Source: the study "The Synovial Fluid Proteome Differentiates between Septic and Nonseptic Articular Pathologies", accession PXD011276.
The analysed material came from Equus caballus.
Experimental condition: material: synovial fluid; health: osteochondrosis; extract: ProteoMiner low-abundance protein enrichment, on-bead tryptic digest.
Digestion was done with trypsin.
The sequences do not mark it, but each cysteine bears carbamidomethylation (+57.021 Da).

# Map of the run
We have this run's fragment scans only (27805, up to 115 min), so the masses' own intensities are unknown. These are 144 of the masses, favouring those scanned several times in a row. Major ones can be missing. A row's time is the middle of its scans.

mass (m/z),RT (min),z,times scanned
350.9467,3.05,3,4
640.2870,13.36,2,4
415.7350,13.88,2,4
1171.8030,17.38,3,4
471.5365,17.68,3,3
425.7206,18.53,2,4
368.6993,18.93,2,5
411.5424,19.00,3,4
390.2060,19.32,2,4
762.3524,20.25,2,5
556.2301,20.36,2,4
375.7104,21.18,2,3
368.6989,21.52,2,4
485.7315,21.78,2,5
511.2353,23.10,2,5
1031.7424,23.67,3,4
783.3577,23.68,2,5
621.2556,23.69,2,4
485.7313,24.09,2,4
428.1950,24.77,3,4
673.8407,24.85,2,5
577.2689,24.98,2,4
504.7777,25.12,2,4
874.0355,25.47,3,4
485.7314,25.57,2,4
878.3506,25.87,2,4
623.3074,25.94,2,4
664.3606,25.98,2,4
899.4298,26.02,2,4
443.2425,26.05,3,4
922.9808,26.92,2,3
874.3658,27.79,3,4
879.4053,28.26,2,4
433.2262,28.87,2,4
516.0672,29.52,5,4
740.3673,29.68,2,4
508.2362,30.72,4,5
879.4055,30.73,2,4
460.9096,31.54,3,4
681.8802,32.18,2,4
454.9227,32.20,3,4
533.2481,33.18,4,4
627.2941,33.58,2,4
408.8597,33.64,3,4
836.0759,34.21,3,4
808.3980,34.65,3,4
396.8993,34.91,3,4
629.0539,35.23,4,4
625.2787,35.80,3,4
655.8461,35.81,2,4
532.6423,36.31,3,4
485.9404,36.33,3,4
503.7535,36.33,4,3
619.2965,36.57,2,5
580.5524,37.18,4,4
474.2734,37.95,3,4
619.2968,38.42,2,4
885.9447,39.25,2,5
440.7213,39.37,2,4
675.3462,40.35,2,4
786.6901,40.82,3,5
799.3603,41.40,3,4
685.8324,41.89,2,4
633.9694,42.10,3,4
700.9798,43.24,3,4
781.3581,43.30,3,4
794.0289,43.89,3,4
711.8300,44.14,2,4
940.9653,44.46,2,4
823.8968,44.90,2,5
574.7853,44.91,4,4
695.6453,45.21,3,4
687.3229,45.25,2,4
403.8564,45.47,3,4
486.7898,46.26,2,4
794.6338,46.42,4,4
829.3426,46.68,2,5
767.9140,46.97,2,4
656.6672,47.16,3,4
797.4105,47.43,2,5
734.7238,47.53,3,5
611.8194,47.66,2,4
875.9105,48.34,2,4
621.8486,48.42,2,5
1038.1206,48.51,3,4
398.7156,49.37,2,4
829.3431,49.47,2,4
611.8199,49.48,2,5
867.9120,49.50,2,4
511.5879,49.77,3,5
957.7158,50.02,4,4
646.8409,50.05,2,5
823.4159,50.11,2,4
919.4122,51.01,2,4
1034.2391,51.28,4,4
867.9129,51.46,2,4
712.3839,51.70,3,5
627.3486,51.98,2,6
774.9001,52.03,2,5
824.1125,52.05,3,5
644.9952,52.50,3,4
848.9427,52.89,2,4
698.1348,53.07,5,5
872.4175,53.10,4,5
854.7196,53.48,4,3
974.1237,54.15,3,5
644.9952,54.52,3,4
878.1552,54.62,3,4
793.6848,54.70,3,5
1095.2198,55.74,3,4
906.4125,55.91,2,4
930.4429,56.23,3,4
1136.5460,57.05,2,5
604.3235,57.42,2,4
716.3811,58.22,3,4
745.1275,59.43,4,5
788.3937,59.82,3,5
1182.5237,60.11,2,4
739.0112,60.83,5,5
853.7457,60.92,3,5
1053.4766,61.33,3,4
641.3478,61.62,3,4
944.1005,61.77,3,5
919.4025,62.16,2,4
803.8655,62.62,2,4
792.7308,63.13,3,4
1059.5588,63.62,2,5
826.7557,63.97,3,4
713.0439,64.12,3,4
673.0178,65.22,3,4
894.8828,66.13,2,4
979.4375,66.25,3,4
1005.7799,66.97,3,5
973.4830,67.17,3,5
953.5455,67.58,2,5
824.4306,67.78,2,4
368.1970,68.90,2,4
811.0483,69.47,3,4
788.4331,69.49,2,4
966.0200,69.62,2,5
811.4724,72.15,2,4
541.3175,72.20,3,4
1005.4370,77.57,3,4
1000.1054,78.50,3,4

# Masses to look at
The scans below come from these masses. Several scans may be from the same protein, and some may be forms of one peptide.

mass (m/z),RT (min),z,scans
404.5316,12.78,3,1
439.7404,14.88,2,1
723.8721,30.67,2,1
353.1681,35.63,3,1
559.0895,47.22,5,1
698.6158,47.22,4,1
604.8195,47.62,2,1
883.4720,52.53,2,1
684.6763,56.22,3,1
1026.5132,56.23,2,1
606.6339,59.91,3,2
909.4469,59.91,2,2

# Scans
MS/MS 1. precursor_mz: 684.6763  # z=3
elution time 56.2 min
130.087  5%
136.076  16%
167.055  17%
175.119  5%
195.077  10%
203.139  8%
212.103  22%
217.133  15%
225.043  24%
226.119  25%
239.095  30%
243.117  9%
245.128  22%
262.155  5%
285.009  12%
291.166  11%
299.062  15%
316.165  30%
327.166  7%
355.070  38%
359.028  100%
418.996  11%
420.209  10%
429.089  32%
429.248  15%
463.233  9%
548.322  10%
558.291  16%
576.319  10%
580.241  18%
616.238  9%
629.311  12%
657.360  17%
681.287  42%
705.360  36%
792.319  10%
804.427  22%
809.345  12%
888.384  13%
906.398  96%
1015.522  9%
Candidates:
1. FPFALEVQTLPQTCEGSK, 99%
Source protein: Alpha-2-macroglobulin (A2M, F6RI47)
Matched peaks: 130.087 = y1-NH3, 217.133 = a2, 226.119 = int. PQ, 245.128 = b2, 291.166 = y3, 316.165 = int. PFA, 327.166 = int. PQT, 420.209 = y4, 429.248 = int. PFAL, 463.233 = b4, 548.322 = a5, 558.291 = int. PFALE, 576.319 = b5, 580.241 = y5, 616.238 = int. PQTCE, 657.360 = int. PFALEV, 681.287 = y6, 705.360 = b6, 792.319 = y7-NH3, 804.427 = b7, 809.345 = y7, 888.384 = y8-H2O, 906.398 = y8, 1015.522 = b9-H2O

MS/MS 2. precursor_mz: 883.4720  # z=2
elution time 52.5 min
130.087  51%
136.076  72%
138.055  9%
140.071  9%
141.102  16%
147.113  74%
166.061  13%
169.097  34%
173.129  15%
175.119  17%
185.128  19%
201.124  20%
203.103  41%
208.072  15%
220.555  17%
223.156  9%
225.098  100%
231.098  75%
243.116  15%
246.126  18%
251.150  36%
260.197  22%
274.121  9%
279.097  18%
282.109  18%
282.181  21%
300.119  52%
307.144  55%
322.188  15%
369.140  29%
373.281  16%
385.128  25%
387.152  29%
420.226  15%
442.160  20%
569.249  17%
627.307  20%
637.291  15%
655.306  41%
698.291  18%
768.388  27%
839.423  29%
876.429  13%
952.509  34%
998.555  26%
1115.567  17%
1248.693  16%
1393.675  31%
Candidates:
1. TESSIHLALYYDLIK, 99%
Source protein: Serpin family F member 1 (SERPINF1, A0A9L0TIY3)
Matched peaks: 130.087 = y1-NH3, 136.076 = immonium Y, 147.113 = y1, 173.129 = int. SI-CO, 185.128 = int. LA, 201.124 = int. SI, 203.103 = a2, 223.156 = int. IH-CO, 231.098 = b2, 251.150 = int. IH, 260.197 = y2, 279.097 = int. YD, 300.119 = b3-H2O, 322.188 = int. HLA, 373.281 = y3, 387.152 = b4-H2O, 442.160 = int. YYD, 627.307 = a6, 637.291 = b6-H2O, 655.306 = b6, 768.388 = b7, 839.423 = b8, 952.509 = b9, 998.555 = y8, 1115.567 = b10, 1248.693 = y10

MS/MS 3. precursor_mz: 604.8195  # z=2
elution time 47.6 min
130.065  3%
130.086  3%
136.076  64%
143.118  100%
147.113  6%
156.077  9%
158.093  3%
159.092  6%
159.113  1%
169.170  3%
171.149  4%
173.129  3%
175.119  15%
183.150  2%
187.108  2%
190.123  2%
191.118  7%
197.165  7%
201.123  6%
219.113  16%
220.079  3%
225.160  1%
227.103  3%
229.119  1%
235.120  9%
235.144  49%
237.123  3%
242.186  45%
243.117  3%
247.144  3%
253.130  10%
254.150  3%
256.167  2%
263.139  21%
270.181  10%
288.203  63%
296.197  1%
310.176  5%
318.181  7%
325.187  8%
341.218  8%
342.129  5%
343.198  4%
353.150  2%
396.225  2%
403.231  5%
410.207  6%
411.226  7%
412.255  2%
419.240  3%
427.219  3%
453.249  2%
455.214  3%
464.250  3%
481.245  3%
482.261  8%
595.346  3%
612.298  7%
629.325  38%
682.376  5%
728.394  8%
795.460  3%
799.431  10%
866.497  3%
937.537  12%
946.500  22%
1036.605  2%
Candidates:
1. YVFAVPEDIR, 99%
Source protein: Cadherin-5 (CDH5, F7AWA5)
Matched peaks: 136.076 = immonium Y, 158.093 = y1-NH3, 175.119 = y1, 191.118 = int. FA-CO, 201.123 = int. DI-CO, 219.113 = int. FA, 227.103 = int. PE, 229.119 = int. DI, 235.144 = a2, 247.144 = int. VF, 263.139 = b2, 288.203 = y2, 318.181 = int. VFA, 342.129 = int. PED, 403.231 = y3, 410.207 = b3, 453.249 = a4, 455.214 = int. PEDI, 481.245 = b4, 612.298 = y5-NH3, 629.325 = y5, 728.394 = y6, 799.431 = y7, 946.500 = y8

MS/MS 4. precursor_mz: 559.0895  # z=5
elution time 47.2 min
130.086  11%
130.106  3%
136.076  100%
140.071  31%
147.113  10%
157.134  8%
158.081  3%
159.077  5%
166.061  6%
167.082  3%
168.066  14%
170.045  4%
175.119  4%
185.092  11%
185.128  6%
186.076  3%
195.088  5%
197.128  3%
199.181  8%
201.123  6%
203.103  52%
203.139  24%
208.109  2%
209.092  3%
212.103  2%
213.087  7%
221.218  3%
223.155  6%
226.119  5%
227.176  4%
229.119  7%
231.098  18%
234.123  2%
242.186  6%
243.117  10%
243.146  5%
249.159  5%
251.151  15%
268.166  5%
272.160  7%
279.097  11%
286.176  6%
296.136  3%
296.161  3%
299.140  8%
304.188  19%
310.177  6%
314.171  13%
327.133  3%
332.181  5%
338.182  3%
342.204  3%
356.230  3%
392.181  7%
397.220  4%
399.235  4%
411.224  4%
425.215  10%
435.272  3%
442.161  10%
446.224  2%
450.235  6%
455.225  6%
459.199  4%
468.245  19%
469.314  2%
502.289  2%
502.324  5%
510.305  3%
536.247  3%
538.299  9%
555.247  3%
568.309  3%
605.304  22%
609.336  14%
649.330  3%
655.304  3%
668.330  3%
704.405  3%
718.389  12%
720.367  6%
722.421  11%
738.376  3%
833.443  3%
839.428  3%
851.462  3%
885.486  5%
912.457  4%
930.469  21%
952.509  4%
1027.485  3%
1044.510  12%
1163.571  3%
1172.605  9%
Against scan 2, this peptide measures about 1025.48 Da heavier. The peaks in common include scan 2's b2, b6, b8, b9 and y1.
Candidates:
1. TESSIHLALYYDLIKNPDIHGTYK, 90%
Source protein: Serpin family F member 1 (SERPINF1, A0A9L0TIY3)
Matched peaks: 130.086 = y1-NH3, 136.076 = immonium Y, 147.113 = y1, 157.134 = int. LA-CO, 159.077 = int. GT, 185.128 = int. LA, 195.088 = int. HG, 199.181 = int. LI-CO, 201.123 = int. SI, 203.103 = a2, 212.103 = int. NP, 213.087 = b2-H2O, 223.155 = int. IH-CO, 227.176 = int. LI, 229.119 = int. DL, 231.098 = b2, 242.186 = int. IK, 243.146 = int. KN, 251.151 = int. IH, 279.097 = int. YD, 296.136 = int. HGT, 299.140 = int. YY-CO, 310.177 = y2, 327.133 = int. YY, 338.182 = int. SIH, 342.204 = int. DLI, 356.230 = int. IKN, 392.181 = int. YDL, 411.224 = y3, 425.215 = int. SSIH, 435.272 = int. IHLA, 442.161 = int. YYD, 450.235 = y4-H2O, 455.225 = int. KNPD, 459.199 = int. HGTY, 468.245 = y4, 469.314 = int. LIKN, 555.247 = int. LYYD, 605.304 = y5, 655.304 = b6, 718.389 = y6, 839.428 = b8, 912.457 = y8-H2O, 930.469 = y8, 952.509 = b9, 1027.485 = y9-NH3, 1044.510 = y9, 1172.605 = y10

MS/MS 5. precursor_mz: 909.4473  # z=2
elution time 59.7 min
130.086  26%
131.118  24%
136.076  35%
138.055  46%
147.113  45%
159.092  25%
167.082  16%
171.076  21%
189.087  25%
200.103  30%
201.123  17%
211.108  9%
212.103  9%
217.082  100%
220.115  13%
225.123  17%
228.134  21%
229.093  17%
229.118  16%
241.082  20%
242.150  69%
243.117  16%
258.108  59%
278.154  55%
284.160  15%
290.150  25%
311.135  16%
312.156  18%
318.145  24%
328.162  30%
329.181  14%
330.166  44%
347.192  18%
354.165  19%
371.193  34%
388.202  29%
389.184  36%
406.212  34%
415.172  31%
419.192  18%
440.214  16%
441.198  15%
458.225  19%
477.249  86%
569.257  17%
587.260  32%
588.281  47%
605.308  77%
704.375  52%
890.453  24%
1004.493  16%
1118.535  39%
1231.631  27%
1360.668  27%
Candidates:
1. TDLQEINNWVQAQMK, 99%
Source protein: Serpin family F member 1 (SERPINF1, A0A9L0TIY3)
Matched peaks: 130.086 = y1-NH3, 147.113 = y1, 159.092 = immonium W, 189.087 = a2, 200.103 = int. QA, 201.123 = int. DL-CO, 217.082 = b2, 228.134 = int. IN, 229.093 = int. NN, 229.118 = int. DL, 242.150 = int. LQ, 258.108 = int. QE, 278.154 = y2, 312.156 = b3-H2O, 328.162 = int. QAQ, 330.166 = b3, 371.193 = int. LQE, 388.202 = y3-H2O, 389.184 = y3-NH3, 406.212 = y3, 415.172 = int. NNW, 440.214 = b4-H2O, 441.198 = b4-NH3, 458.225 = b4, 477.249 = y4, 569.257 = b5-H2O, 588.281 = y5-NH3, 605.308 = y5, 704.375 = y6, 890.453 = y7, 1004.493 = y8, 1118.535 = y9, 1231.631 = y10, 1360.668 = y11

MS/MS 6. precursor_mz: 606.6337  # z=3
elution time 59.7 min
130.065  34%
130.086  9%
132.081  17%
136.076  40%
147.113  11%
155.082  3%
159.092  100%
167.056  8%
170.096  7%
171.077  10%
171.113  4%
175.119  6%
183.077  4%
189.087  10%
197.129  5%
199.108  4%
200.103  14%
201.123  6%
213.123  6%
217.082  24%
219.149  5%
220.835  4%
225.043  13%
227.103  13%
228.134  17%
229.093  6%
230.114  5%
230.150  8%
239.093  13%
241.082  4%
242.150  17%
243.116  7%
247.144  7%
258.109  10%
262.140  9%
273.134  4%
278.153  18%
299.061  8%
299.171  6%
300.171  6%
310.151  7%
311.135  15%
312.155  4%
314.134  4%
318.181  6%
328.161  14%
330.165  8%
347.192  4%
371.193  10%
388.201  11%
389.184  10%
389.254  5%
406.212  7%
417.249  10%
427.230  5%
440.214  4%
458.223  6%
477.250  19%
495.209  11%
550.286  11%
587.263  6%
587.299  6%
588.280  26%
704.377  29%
The same neutral mass as scan 5, at another charge and at about the same time. Recurring here: that scan's b2, b3, b4, y1, y2, y3, y4 and y6.
Candidates:
1. TDLQEINNWVQAQMK, 99%
Source protein: Serpin family F member 1 (SERPINF1, A0A9L0TIY3)
Matched peaks: 130.086 = y1-NH3, 147.113 = y1, 159.092 = immonium W, 189.087 = a2, 217.082 = b2, 278.153 = y2, 299.171 = int. VQA, 312.155 = b3-H2O, 328.161 = int. QAQ, 330.165 = b3, 371.193 = int. LQE, 388.201 = y3-H2O, 389.184 = y3-NH3, 406.212 = y3, 427.230 = int. VQAQ, 440.214 = b4-H2O, 458.223 = b4, 477.250 = y4, 587.263 = b5, 588.280 = y5-NH3, 704.377 = y6

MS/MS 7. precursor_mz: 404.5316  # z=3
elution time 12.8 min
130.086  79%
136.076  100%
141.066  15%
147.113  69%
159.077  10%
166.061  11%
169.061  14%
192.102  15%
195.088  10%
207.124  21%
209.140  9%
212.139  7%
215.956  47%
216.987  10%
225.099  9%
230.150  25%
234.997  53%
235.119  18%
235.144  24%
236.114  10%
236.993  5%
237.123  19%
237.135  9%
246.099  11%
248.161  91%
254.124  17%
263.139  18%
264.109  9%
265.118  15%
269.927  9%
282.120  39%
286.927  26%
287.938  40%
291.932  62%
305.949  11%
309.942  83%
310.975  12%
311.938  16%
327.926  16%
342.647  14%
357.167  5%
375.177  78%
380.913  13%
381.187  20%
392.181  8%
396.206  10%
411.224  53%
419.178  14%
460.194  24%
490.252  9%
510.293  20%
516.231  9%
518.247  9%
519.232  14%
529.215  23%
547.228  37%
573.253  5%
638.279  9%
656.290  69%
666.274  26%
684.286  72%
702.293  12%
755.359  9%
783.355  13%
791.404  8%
Candidates:
1. EGPHGSHVYTK, 99%
Source protein: Alpha-2-macroglobulin (A2M, F6RI47)
Matched peaks: 130.086 = y1-NH3, 136.076 = immonium Y, 147.113 = y1, 159.077 = a2, 169.061 = b2-H2O, 195.088 = int. HG, 207.124 = int. PH-CO, 209.140 = int. HV-CO, 225.099 = int. SH, 230.150 = y2-H2O, 235.119 = int. PH, 235.144 = int. VY-CO, 237.123 = int. YT-CO, 237.135 = int. HV, 248.161 = y2, 263.139 = int. VY, 264.109 = int. HGS-H2O, 265.118 = int. YT, 282.120 = int. HGS, 342.647 = b7-H2O(2+), 381.187 = int. GSHV, 392.181 = b8-H2O(2+), 396.206 = y7(2+), 411.224 = y3, 419.178 = int. HGSH, 460.194 = b5-H2O, 510.293 = y4, 516.231 = int. PHGSH, 547.228 = b6-H2O, 684.286 = b7-H2O, 702.293 = b7, 783.355 = b8-H2O, 791.404 = y7

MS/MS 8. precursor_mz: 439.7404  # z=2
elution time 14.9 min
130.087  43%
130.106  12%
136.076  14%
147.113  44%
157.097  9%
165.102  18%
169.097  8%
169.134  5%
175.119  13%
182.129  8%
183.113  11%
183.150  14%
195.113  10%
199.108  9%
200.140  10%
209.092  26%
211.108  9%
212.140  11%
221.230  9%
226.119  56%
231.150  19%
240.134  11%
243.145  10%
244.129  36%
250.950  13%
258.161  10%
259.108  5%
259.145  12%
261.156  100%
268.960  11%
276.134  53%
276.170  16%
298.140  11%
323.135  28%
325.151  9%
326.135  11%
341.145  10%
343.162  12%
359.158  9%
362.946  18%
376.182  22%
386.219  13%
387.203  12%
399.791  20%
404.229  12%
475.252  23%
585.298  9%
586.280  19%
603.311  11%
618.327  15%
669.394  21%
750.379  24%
Candidates:
1. KFQVDNK, 99%
Source protein: Alpha-2-macroglobulin (A2M, F6RI47)
Matched peaks: 130.087 = y1-NH3, 147.113 = y1, 243.145 = b4-H2O(2+), 244.129 = y2-NH3, 258.161 = b2-H2O, 259.145 = b2-NH3, 261.156 = y2, 276.134 = int. FQ, 276.170 = b2, 343.162 = int. QVD, 359.158 = y3-NH3, 376.182 = y3, 386.219 = b3-H2O, 387.203 = b3-NH3, 404.229 = b3, 475.252 = y4, 585.298 = y5-H2O, 586.280 = y5-NH3, 603.311 = y5, 618.327 = b5, 750.379 = y6

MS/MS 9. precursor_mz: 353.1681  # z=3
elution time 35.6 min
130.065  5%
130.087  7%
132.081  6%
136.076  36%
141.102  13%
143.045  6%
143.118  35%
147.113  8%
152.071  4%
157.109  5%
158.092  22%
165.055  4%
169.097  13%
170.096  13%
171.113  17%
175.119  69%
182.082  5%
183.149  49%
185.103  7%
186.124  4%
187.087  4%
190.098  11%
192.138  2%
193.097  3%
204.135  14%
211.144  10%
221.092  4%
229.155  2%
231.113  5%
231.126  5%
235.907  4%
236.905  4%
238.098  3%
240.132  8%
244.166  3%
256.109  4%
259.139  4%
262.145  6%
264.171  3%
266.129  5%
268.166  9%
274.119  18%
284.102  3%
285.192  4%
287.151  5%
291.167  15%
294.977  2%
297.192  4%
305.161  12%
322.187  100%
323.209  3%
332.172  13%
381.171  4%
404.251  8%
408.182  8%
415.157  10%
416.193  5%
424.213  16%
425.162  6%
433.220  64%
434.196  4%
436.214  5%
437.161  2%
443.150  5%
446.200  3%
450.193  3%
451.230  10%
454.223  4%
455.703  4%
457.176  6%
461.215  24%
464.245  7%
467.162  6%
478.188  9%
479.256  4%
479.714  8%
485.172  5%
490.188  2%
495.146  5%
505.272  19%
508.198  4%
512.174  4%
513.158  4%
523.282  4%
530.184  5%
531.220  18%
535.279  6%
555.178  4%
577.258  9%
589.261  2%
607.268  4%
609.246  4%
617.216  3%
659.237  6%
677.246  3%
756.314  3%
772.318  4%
Candidates:
1. VAPLSDEFR with an aluminium ion in place of three protons (+23.958 Da); the site is not settled, 90%
Source protein: Apolipoprotein A-I (APOA1, A0A3Q2KK07)
Matched peaks: 143.118 = a2, 157.109 = y1-H2O, 158.092 = y1-NH3, 171.113 = b2, 175.119 = y1, 268.166 = b3, 305.161 = y2-NH3, 322.187 = y2, 433.220 = y3-H2O, 437.161 = int. PLSD[Cation:Al], 451.230 = y3, 479.714 = y8(2+), 589.261 = b6-H2O, 607.268 = b6, 659.237 = y5-H2O, 677.246 = y5, 772.318 = y6-H2O

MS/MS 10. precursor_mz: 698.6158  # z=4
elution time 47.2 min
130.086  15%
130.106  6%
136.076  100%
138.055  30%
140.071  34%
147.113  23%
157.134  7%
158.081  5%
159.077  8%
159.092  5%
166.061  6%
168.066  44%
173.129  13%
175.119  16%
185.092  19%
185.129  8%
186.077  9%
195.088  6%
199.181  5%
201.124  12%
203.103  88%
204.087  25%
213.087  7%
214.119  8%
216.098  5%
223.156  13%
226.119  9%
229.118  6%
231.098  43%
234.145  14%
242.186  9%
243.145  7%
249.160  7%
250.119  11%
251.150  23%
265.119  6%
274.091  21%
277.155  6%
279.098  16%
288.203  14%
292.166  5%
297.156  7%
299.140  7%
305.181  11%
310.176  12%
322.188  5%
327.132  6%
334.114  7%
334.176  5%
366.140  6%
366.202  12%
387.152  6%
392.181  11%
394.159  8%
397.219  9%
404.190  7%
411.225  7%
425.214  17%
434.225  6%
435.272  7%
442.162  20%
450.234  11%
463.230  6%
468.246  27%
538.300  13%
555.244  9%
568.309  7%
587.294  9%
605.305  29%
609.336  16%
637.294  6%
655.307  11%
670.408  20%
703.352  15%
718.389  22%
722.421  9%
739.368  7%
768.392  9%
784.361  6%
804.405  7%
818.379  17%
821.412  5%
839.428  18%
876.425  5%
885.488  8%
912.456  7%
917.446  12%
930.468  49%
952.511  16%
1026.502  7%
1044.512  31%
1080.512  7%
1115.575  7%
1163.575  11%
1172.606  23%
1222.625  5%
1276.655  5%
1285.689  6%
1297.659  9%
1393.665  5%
The same neutral mass as scan 4, at another charge and at about the same time. Recurring here: scan 4's y2, y3, y4, y5, y6, y8, y9 and y10.
Candidates:
1. TESSIHLALYYDLIKNPDIHGTYK, 99%
Source protein: Serpin family F member 1 (SERPINF1, A0A9L0TIY3)
Matched peaks: 130.086 = y1-NH3, 136.076 = immonium Y, 147.113 = y1, 157.134 = int. LA-CO, 159.077 = int. GT, 173.129 = int. SI-CO, 185.129 = int. LA, 195.088 = int. HG, 201.124 = int. SI, 203.103 = a2, 213.087 = b2-H2O, 223.156 = int. IH-CO, 229.118 = int. DL, 231.098 = b2, 242.186 = int. IK, 243.145 = int. KN, 249.160 = int. LY-CO, 251.150 = int. IH, 265.119 = int. TY, 277.155 = int. LY, 279.098 = int. YD, 292.166 = y2-H2O, 299.140 = int. YY-CO, 310.176 = y2, 322.188 = int. HLA, 327.132 = int. YY, 387.152 = b4-H2O, 392.181 = int. YDL, 411.225 = y3, 425.214 = int. SSIH, 435.272 = int. IHLA, 442.162 = int. YYD, 450.234 = y4-H2O, 463.230 = int. PDIH, 468.246 = y4, 555.244 = int. LYYD, 587.294 = y5-H2O, 605.305 = y5, 637.294 = b6-H2O, 655.307 = b6, 718.389 = y6, 768.392 = b7, 821.412 = b8-H2O, 839.428 = b8, 912.456 = y8-H2O, 930.468 = y8, 952.511 = b9, 1026.502 = y9-H2O, 1044.512 = y9, 1115.575 = b10, 1172.606 = y10, 1285.689 = y11, 1393.665 = b12

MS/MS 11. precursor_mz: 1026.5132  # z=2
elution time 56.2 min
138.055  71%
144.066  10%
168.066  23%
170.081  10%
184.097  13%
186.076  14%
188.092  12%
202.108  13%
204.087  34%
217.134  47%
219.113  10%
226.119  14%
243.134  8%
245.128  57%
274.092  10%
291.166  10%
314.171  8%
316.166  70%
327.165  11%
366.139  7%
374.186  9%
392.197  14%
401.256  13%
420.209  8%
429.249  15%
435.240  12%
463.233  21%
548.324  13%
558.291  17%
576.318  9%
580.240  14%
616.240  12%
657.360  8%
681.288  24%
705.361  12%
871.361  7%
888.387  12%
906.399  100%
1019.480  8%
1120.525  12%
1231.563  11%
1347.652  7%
The same neutral mass as scan 1, in a different charge state and at about the same time. The peaks in common include scan 1's b4, b5, b6, y3, y4, y5, y6 and y8.
Candidates:
1. FPFALEVQTLPQTCEGSK, 99%
Source protein: Alpha-2-macroglobulin (A2M, F6RI47)
Matched peaks: 217.134 = a2, 219.113 = int. FA, 226.119 = int. PQ, 243.134 = int. LE, 245.128 = b2, 291.166 = y3, 314.171 = int. ALE, 316.166 = int. PFA, 327.165 = int. PQT, 374.186 = b3-H2O, 392.197 = b3, 420.209 = y4, 429.249 = int. PFAL, 435.240 = a4, 463.233 = b4, 548.324 = a5, 558.291 = int. PFALE, 576.318 = b5, 580.240 = y5, 616.240 = int. PQTCE, 657.360 = int. PFALEV, 681.288 = y6, 705.361 = b6, 888.387 = y8-H2O, 906.399 = y8, 1019.480 = y9, 1120.525 = y10, 1231.563 = y11-NH3, 1347.652 = y12

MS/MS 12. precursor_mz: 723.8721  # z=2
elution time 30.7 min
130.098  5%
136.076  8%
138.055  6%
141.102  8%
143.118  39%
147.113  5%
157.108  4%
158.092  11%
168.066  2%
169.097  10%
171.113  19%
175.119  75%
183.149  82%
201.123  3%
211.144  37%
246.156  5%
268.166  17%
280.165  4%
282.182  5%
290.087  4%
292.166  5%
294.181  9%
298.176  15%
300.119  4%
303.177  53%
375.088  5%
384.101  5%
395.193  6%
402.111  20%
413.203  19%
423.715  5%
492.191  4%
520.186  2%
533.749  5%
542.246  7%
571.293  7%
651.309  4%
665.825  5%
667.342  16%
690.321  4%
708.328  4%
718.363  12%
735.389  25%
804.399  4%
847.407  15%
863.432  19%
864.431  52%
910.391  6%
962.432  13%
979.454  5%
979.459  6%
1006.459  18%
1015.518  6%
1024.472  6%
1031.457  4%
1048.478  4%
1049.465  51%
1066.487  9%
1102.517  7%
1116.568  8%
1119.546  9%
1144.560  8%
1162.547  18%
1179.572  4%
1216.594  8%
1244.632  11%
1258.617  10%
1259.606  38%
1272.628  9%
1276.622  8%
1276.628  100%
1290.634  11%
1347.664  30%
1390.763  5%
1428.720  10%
Compared with scan 9, this peptide measures about 389.25 Da heavier. Recurring here: that scan's b2, b3 and y1. Moved by the same mass: scan 9's y5 to 1066.487 (y9 here).
Candidates:
1. VAPLSDEFREGAR, 99%
Source protein: Apolipoprotein A-I (APOA1, A0A3Q2KK07)
Matched peaks: 141.102 = int. AP-CO, 143.118 = a2, 157.108 = y1-H2O, 158.092 = y1-NH3, 169.097 = int. AP, 171.113 = b2, 175.119 = y1, 183.149 = int. PL-CO, 201.123 = int. LS, 211.144 = int. PL, 246.156 = y2, 268.166 = b3, 280.165 = int. PLS-H2O, 282.182 = int. APL, 298.176 = int. PLS, 303.177 = y3, 413.203 = int. PLSD, 423.715 = y7-H2O(2+), 533.749 = y9(2+), 542.246 = int. PLSDE, 571.293 = y5-NH3, 665.825 = y12-NH3(2+), 718.363 = y6-NH3, 735.389 = y6, 847.407 = y7-NH3, 864.431 = y7, 962.432 = y8-NH3, 979.459 = y8, 1015.518 = b9, 1048.478 = y9-H2O, 1049.465 = y9-NH3, 1066.487 = y9, 1116.568 = a10, 1144.560 = b10, 1162.547 = y10-NH3, 1179.572 = y10, 1244.632 = a12, 1258.617 = y11-H2O, 1259.606 = y11-NH3, 1272.628 = b12, 1276.628 = y11, 1347.664 = y12

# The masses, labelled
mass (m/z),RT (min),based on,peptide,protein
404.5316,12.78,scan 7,EGPHGSHVYTK,A2M
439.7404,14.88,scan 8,KFQVDNK,A2M
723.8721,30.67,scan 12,VAPLSDEFREGAR,APOA1
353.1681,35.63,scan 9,VAPLSDEFR + an aluminium ion in place of three protons (+23.958 Da) (site open),APOA1
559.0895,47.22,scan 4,TESSIHLALYYDLIKNPDIHGTYK,SERPINF1
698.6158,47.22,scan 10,TESSIHLALYYDLIKNPDIHGTYK,SERPINF1
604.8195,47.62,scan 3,YVFAVPEDIR,CDH5
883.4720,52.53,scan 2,TESSIHLALYYDLIK,SERPINF1
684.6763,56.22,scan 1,FPFALEVQTLPQTCEGSK,A2M
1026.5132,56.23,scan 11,FPFALEVQTLPQTCEGSK,A2M
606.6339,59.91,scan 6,TDLQEINNWVQAQMK,SERPINF1
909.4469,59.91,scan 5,TDLQEINNWVQAQMK,SERPINF1

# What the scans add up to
- Scans 1, 7, 8 and 11: 3 peptides of Alpha-2-macroglobulin (A2M, F6RI47). These scans cover residues 1140-1150, 1291-1297 and 1341-1358 of its 1476 residues.
- Scans 2, 4, 5, 6 and 10: 3 peptides of Serpin family F member 1 (SERPINF1, A0A9L0TIY3). These scans cover residues 109-132 and 184-198 of its 426 residues.
- Scans 9 and 12: 2 peptides of Apolipoprotein A-I (APOA1, A0A3Q2KK07). These scans cover residues 120-132 of its 244 residues.